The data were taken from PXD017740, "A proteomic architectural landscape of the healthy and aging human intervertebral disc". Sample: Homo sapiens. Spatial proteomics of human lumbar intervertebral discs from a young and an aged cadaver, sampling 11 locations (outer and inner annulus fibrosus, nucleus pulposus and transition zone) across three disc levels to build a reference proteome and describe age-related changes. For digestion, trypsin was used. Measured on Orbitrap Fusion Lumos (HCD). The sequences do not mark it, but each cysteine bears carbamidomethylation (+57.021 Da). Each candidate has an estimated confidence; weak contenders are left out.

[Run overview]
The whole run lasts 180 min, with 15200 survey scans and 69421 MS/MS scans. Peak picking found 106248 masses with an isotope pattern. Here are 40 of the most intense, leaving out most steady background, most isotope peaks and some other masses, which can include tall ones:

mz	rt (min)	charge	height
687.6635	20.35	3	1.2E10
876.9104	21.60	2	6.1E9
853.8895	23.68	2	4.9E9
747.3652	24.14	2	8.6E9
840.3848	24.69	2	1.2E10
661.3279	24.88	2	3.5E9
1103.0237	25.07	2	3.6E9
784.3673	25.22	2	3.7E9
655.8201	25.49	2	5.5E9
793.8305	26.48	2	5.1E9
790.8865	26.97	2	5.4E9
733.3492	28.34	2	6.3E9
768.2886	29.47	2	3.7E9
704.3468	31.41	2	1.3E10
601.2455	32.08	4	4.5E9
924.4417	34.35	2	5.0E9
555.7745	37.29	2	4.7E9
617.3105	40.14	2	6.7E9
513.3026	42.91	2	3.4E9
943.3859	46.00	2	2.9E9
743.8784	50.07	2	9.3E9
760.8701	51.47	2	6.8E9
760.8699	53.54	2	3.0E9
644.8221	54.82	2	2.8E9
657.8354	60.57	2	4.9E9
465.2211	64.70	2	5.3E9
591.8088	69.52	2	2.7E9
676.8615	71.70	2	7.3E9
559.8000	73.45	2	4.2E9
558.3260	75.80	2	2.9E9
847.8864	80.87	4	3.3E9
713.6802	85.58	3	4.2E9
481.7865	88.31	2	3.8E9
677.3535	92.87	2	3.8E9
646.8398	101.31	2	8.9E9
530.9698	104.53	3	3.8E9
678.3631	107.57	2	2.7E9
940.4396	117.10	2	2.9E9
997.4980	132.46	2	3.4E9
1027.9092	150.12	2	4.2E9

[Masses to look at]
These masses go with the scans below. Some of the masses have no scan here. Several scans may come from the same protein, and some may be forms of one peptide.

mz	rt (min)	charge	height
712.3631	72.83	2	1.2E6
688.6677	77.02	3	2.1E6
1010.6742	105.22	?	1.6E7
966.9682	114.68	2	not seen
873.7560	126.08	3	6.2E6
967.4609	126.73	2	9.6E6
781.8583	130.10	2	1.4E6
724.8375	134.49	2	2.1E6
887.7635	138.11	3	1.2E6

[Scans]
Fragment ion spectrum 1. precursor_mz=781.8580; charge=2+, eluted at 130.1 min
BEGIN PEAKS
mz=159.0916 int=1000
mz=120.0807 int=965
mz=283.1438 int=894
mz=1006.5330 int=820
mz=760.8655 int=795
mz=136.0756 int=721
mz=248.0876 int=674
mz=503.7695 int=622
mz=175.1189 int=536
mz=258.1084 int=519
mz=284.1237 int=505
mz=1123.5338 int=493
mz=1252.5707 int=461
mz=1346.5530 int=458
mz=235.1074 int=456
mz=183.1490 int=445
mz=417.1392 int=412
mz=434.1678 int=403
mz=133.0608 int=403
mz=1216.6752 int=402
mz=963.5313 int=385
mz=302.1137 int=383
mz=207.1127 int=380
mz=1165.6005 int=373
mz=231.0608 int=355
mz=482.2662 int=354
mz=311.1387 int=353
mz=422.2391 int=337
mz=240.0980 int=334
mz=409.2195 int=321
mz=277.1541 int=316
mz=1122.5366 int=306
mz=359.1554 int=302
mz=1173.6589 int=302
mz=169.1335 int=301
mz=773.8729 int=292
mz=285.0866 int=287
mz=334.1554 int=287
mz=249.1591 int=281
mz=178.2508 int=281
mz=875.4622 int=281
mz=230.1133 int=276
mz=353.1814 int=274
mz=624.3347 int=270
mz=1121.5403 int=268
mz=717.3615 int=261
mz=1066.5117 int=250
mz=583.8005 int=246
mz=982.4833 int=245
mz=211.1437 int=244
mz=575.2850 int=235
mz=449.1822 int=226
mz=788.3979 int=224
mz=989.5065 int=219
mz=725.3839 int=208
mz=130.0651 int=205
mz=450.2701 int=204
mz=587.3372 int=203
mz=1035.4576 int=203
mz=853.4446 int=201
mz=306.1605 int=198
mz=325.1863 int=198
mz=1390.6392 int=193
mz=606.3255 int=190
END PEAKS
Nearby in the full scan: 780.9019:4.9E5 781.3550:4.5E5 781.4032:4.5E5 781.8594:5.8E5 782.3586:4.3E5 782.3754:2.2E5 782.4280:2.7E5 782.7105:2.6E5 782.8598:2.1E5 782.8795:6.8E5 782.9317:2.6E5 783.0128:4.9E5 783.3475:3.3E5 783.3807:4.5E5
Suggested sequence: EQLGPVTQEFWDN (confident, 99%)
From: Apolipoprotein A-I (APOA1, P02647)
Peaks accounted for: 120.08 immonium F, 133.06 y1, 159.09 immonium W, 230.11 a2, 231.06 y2-NH3, 240.10 b2-H2O, 248.09 y2, 258.11 b2, 353.18 b3-H2O, 359.16 internal TQE, 417.14 y3-NH3, 434.17 y3, 449.18 internal FWD, 606.33 b6-H2O, 624.33 b6, 725.38 b7, 853.44 b8, 982.48 b9

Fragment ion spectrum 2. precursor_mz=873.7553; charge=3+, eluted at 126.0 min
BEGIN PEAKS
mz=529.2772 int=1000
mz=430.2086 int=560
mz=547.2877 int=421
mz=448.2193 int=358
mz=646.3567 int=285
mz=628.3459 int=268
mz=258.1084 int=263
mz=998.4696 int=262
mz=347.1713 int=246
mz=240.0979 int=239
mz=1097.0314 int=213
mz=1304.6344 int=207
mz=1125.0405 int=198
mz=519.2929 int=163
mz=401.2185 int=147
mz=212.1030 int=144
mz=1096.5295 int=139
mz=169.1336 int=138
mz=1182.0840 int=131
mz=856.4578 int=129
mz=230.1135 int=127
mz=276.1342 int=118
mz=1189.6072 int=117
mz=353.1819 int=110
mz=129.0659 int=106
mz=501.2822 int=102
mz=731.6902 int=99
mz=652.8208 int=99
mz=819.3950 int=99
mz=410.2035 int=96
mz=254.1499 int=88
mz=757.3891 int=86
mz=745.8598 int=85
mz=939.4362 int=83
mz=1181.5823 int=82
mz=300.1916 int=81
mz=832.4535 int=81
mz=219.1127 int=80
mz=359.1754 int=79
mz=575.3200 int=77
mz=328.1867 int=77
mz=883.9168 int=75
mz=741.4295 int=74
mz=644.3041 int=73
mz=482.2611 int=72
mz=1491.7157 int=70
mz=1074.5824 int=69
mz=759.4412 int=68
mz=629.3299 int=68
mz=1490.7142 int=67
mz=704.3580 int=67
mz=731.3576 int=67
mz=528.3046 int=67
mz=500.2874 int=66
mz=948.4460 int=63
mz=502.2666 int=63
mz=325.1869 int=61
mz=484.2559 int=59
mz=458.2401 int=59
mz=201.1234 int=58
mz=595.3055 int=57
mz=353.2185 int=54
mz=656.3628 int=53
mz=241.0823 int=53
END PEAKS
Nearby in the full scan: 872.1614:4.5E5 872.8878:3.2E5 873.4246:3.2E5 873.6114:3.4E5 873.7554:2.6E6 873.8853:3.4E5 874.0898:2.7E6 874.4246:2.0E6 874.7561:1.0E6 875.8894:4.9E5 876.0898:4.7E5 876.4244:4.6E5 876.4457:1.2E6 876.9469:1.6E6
Compared with scan 1, the neutral mass is about 1056.54 Da heavier. The peaks in common include scan 1's b2. Moved by the same mass: that scan's y1 to 1189.61 (y10 here), y2 to 1304.63 (y11 here), y3 to 1490.71 (y12 here).
Suggested sequence: EQLGPVTQEFWDN(deam)LEKETEGLR (confident, 99%)
From: Apolipoprotein A-I (APOA1, P02647)
Peaks accounted for: 201.12 internal VT, 230.11 a2, 240.10 b2-H2O, 241.08 b2-NH3, 254.15 internal GPV, 258.11 b2, 353.18 b3-H2O, 410.20 b4-H2O, 529.28 y9-NH3²⁺, 575.32 y5, 595.31 y10²⁺, 644.30 y11-NH3²⁺, 652.82 y11²⁺, 704.36 y6, 745.86 y12²⁺, 819.40 y13²⁺, 832.45 y7, 883.92 y14²⁺, 939.44 y15-NH3²⁺, 998.47 y16²⁺, 1074.58 y9, 1096.53 y18²⁺, 1097.03 y18²⁺ isotope, 1125.04 y19²⁺, 1181.58 y20²⁺, 1182.08 y20²⁺ isotope, 1189.61 y10, 1304.63 y11, 1490.71 y12, 1491.72 y12 isotope

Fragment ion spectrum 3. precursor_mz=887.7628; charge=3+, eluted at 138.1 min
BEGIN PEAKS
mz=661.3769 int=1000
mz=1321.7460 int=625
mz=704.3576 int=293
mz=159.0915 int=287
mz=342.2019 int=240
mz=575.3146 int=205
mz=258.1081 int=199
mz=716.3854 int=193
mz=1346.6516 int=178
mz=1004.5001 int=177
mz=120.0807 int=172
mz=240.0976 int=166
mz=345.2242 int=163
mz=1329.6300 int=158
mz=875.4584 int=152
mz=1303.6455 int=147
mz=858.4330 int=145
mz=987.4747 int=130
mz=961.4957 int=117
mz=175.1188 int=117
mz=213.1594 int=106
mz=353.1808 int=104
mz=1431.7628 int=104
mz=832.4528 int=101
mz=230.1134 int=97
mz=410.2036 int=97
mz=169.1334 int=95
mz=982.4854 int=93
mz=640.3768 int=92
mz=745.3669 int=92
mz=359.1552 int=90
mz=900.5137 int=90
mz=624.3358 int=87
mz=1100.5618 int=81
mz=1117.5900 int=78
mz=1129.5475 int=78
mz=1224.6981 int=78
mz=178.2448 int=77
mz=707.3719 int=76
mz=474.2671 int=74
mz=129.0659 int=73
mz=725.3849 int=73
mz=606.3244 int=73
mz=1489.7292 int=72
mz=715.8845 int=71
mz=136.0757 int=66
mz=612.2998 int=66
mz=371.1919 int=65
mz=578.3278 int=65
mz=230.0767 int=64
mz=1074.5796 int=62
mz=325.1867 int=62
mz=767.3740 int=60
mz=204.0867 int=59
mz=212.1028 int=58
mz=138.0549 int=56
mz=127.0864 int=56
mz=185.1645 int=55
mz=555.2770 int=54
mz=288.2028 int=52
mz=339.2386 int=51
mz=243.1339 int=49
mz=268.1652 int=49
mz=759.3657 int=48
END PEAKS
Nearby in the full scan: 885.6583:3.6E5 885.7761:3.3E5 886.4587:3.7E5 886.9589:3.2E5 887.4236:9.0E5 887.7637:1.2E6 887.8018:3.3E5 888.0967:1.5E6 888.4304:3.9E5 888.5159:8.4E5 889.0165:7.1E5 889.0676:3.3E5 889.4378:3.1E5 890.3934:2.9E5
Compared with scan 2, the neutral mass is about 42.02 Da heavier. Shared peaks include scan 2's b2, y5 and y6. Shifted by that mass: scan 2's y11 to 1346.65.
Suggested sequence: EQLGPVTQEFWDNLEK(carb)ETEGLR (fairly confident, 90%)
From: Apolipoprotein A-I (APOA1, P02647)
Peaks accounted for: 120.08 immonium F, 159.09 immonium W, 175.12 y1, 230.08 internal DN, 230.11 a2, 240.10 b2-H2O, 243.13 internal LE, 258.11 b2, 268.17 internal LGP, 288.20 y2, 345.22 y3, 353.18 b3-H2O, 359.16 internal TQE, 371.19 b3, 410.20 b4-H2O, 474.27 y4, 555.28 internal PVTQE, 575.31 y5, 606.32 b6-H2O, 624.34 b6, 704.36 y6, 707.37 b7-H2O, 725.38 b7, 858.43 y7-NH3, 875.46 y7, 982.49 b9, 987.47 y8-NH3, 1004.50 y8, 1100.56 y9-NH3, 1117.59 y9, 1129.55 b10, 1329.63 y11-NH3, 1346.65 y11

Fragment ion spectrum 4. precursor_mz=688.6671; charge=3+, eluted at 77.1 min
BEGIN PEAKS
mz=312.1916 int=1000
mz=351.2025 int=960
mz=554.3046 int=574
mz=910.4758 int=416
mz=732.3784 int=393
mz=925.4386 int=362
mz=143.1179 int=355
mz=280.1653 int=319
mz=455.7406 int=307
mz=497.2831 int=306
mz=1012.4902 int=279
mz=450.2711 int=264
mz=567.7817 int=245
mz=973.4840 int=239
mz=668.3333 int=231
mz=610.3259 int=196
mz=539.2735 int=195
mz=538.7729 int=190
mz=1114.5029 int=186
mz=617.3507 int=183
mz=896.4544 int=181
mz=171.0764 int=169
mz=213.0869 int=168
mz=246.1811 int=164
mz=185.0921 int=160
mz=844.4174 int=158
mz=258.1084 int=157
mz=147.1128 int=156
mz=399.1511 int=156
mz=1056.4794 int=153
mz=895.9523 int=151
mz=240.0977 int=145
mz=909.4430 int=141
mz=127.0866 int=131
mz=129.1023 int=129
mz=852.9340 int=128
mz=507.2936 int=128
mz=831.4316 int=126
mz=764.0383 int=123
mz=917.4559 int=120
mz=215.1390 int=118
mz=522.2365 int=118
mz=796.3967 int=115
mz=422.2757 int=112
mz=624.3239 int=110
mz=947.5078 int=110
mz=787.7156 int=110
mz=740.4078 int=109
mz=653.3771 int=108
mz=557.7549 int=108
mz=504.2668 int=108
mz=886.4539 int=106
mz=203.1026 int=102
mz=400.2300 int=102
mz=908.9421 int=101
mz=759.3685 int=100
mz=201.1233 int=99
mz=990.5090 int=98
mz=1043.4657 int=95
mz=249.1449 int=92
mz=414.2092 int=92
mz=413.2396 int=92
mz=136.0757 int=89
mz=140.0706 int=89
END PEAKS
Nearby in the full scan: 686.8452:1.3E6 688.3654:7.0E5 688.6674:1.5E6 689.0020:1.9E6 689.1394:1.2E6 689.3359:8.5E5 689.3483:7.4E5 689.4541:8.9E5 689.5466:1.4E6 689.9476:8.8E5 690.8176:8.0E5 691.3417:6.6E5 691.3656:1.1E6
Suggested sequence: ETEGLRQEMSK(carb)DLEEVK (fairly confident, 90%)
From: Apolipoprotein A-I (APOA1, P02647)
Peaks accounted for: 129.10 y1-H2O, 147.11 y1, 203.10 a2, 213.09 b2-H2O, 246.18 y2, 399.15 b4-H2O, 414.21 internal RQE, 504.27 y4, 617.35 y5, 668.33 b6-H2O, 732.38 y6, 759.37 y12-NH3²⁺, 796.40 b7-H2O, 844.42 y14-NH3²⁺, 852.93 y14²⁺, 886.45 y7-NH3, 908.94 y15-NH3²⁺, 909.44 y15-NH3²⁺ isotope, 917.46 y15²⁺, 925.44 b8-H2O, 973.48 y8-NH3, 990.51 y8, 1056.48 b9-H2O

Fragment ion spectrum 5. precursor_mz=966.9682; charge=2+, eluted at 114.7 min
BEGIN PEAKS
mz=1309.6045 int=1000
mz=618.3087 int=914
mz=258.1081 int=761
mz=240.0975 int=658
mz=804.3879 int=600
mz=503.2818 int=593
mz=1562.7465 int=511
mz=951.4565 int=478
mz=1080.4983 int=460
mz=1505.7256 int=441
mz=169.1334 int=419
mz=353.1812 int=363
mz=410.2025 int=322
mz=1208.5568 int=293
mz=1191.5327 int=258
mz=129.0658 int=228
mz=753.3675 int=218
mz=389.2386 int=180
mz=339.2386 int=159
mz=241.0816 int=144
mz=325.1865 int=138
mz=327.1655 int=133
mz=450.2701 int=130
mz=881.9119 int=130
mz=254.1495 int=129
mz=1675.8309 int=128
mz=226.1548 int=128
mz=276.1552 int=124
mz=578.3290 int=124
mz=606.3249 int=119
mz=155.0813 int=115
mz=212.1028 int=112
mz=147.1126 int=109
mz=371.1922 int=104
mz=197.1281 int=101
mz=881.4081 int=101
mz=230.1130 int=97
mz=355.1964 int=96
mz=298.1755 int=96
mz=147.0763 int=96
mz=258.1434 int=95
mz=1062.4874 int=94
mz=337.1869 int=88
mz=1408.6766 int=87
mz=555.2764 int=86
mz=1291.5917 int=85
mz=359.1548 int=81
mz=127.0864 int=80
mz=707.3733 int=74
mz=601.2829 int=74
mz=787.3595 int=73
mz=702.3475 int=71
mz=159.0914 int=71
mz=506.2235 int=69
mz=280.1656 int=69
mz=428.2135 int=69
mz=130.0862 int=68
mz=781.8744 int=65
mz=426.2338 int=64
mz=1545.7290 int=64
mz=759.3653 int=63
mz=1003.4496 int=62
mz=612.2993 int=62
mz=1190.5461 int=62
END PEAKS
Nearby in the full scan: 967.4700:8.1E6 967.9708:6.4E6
Relative to scan 1, the neutral mass is about 370.22 Da heavier. Shared peaks include that scan's b2. Moved by the same mass: scan 1's y1 to 503.28 (y4 here), y2 to 618.31 (y5 here), y3 to 804.39 (y6 here).
Suggested sequence: EQLGPVTQEFWDNLEK (confident, 99%)
From: Apolipoprotein A-I (APOA1, P02647)
Peaks accounted for: 127.09 internal GP-CO, 130.09 y1-NH3, 147.11 y1, 155.08 internal GP, 159.09 immonium W, 169.13 internal PV-CO, 197.13 internal PV, 230.11 a2, 240.10 b2-H2O, 241.08 b2-NH3, 254.15 internal GPV, 258.11 b2, 258.14 y2-H2O, 276.16 y2, 280.17 internal PVT-H2O, 298.18 internal PVT, 353.18 b3-H2O, 355.20 internal GPVT, 359.15 internal TQE, 371.19 b3, 389.24 y3, 410.20 b4-H2O, 426.23 internal PVTQ, 428.21 b4, 503.28 y4, 506.22 internal TQEF, 555.28 internal PVTQE, 601.28 y5-NH3, 606.32 b6-H2O, 618.31 y5, 702.35 internal PVTQEF, 707.37 b7-H2O, 753.37 y12²⁺, 781.87 y13²⁺, 787.36 y6-NH3, 804.39 y6, 951.46 y7, 1062.49 y8-H2O, 1080.50 y8, 1190.55 y9-H2O, 1191.53 y9-NH3, 1208.56 y9, 1291.59 y10-H2O, 1309.60 y10, 1408.68 y11, 1505.73 y12, 1545.73 y13-NH3, 1562.75 y13, 1675.83 y14

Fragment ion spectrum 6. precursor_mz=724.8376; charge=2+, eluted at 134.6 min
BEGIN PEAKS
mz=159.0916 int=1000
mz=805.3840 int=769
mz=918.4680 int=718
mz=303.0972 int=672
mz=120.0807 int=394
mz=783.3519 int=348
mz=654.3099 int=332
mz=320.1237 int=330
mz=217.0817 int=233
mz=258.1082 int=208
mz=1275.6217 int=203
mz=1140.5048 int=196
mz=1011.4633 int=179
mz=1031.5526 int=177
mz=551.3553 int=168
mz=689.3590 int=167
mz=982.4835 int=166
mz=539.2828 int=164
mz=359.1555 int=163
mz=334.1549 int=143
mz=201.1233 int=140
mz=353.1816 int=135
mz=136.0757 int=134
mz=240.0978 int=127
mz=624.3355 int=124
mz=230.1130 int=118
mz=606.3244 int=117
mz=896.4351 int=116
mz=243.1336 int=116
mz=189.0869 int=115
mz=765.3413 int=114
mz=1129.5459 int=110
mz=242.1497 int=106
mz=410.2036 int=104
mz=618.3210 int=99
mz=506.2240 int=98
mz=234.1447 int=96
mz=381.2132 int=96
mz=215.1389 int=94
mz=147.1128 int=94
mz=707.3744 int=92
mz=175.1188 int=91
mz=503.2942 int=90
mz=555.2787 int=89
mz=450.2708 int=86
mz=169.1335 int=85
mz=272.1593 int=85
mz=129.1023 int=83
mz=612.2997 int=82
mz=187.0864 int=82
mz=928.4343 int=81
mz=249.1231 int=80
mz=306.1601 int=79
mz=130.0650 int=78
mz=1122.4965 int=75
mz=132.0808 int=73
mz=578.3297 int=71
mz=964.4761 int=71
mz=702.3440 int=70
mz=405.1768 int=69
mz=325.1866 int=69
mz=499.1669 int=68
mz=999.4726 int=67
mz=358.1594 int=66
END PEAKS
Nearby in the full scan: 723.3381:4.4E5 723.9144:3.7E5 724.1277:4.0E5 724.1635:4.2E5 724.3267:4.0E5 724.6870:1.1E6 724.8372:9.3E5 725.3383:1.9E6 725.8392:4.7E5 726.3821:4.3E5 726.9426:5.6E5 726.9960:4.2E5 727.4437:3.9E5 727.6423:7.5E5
Compared with scan 1, the neutral mass is about 114.04 Da lighter. The peaks in common include scan 1's b2, b6 and b9. Moved by the same mass: that scan's y3 to 320.12 (y2 here).
Suggested sequence: EQLGPVTQEFWD (fairly confident, 85%)
From: Apolipoprotein A-I (APOA1, P02647)
Peaks accounted for: 120.08 immonium F, 159.09 immonium W, 230.11 a2, 240.10 b2-H2O, 258.11 b2, 320.12 y2, 353.18 b3-H2O, 359.16 internal TQE, 405.18 internal QEF, 410.20 b4-H2O, 506.22 internal TQEF, 555.28 internal PVTQE, 606.32 b6-H2O, 624.34 b6, 702.34 internal PVTQEF, 707.37 b7-H2O, 964.48 b9-H2O, 982.48 b9, 1129.55 b10

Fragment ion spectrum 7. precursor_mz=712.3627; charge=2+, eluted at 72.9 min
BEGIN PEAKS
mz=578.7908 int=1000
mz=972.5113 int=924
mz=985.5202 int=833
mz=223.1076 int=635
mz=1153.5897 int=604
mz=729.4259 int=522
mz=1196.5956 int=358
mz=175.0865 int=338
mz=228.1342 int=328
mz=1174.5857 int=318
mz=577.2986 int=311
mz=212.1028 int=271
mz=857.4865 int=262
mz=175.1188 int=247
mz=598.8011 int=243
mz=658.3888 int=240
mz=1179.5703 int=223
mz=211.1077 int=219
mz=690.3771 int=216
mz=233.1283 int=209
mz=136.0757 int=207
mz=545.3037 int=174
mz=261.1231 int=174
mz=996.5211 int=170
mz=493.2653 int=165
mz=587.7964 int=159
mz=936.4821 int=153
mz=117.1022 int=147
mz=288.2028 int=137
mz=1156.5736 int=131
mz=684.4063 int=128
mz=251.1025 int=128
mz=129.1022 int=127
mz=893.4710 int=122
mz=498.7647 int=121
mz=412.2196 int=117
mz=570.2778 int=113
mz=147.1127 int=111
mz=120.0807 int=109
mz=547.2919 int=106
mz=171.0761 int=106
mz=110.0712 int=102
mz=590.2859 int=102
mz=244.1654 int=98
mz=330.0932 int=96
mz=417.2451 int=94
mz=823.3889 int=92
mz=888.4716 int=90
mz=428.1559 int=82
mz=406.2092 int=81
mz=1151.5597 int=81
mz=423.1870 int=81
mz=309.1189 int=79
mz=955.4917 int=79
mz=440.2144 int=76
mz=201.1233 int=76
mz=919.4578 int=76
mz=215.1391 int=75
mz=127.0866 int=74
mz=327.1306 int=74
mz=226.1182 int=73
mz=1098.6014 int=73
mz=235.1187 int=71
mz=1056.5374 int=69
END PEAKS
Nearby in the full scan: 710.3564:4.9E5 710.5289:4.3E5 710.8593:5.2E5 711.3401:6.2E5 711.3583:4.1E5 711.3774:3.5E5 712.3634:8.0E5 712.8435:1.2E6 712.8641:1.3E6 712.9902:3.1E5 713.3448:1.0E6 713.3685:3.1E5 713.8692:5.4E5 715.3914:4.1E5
Suggested sequence: VQPYLDDFQK(carb)K (tentative, 40%)
From: Apolipoprotein A-I (APOA1, P02647), if the peptide is right
Peaks accounted for: 120.08 immonium F, 129.10 y1-H2O, 136.08 immonium Y, 147.11 y1, 211.11 b2-NH3, 228.13 b2, 590.29 y9-NH3²⁺, 598.80 y9²⁺, 823.39 y6, 919.46 y7-NH3, 936.48 y7, 1179.57 y9-NH3, 1196.60 y9

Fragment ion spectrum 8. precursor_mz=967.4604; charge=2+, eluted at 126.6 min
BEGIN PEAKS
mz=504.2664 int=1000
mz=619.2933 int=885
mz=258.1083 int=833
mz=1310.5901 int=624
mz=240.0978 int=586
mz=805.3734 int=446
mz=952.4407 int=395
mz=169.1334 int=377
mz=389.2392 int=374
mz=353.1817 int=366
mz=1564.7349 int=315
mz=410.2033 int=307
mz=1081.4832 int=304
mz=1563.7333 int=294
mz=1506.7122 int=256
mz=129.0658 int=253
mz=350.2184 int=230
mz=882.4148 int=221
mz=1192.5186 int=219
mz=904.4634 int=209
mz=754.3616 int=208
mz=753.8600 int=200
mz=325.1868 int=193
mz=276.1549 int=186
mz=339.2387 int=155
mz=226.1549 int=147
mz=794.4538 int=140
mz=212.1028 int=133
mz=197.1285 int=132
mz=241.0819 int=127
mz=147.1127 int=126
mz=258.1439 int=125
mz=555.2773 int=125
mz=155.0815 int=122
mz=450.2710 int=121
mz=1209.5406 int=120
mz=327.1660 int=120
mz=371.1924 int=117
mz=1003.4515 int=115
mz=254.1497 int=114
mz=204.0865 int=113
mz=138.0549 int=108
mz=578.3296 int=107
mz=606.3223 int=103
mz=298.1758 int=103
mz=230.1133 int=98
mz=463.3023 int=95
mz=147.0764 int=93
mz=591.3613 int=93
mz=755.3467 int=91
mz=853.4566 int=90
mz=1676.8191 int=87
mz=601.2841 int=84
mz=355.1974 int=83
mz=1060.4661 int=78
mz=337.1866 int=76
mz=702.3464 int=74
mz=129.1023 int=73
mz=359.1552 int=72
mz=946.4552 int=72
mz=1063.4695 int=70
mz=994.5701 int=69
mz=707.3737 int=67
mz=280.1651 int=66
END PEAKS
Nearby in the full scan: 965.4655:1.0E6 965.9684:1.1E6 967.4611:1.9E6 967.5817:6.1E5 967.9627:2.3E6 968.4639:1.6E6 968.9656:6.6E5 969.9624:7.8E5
Relative to scan 5, this peptide measures about 0.98 Da heavier. The peaks in common include scan 5's b2, b3, y1, y2 and y3. Shifted by that mass: scan 5's y4 to 504.27, y5 to 619.29, y6 to 805.37, y7 to 952.44, y8 to 1081.48.
Suggested sequence: EQLGPVTQEFWDN(deam)LEK (confident, 99%)
From: Apolipoprotein A-I (APOA1, P02647)
Peaks accounted for: 129.10 y1-H2O, 147.11 y1, 155.08 internal GP, 169.13 internal PV-CO, 197.13 internal PV, 230.11 a2, 240.10 b2-H2O, 241.08 b2-NH3, 254.15 internal GPV, 258.11 b2, 258.14 y2-H2O, 276.15 y2, 280.17 internal PVT-H2O, 298.18 internal PVT, 353.18 b3-H2O, 355.20 internal GPVT, 359.16 internal TQE, 371.19 b3, 389.24 y3, 410.20 b4-H2O, 504.27 y4, 555.28 internal PVTQE, 601.28 y5-H2O, 606.32 b6-H2O, 619.29 y5, 702.35 internal PVTQEF, 707.37 b7-H2O, 753.86 y12²⁺, 754.36 y12²⁺ isotope, 805.37 y6, 952.44 y7, 1063.47 y8-H2O, 1081.48 y8, 1192.52 y9-NH3, 1209.54 y9, 1310.59 y10, 1506.71 y12, 1563.73 y13, 1564.73 y13 isotope, 1676.82 y14

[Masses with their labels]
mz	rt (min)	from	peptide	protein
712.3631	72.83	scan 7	VQPYLDDFQK(carb)K (only a guess)	APOA1, if the peptide is right
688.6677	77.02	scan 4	ETEGLRQEMSK(carb)DLEEVK	APOA1
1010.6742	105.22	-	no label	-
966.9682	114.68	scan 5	EQLGPVTQEFWDNLEK	APOA1
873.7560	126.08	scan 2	EQLGPVTQEFWDN(deam)LEKETEGLR	APOA1
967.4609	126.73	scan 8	EQLGPVTQEFWDN(deam)LEK	APOA1
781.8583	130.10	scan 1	EQLGPVTQEFWDN	APOA1
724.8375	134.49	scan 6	EQLGPVTQEFWD	APOA1
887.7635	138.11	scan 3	EQLGPVTQEFWDNLEK(carb)ETEGLR	APOA1

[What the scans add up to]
- Scans 1, 2, 3, 4, 5, 6 and 8: 5 peptides of Apolipoprotein A-I (APOA1, P02647). These scans cover residues 86-118 of its 267 residues. Scan 7 may belong here too.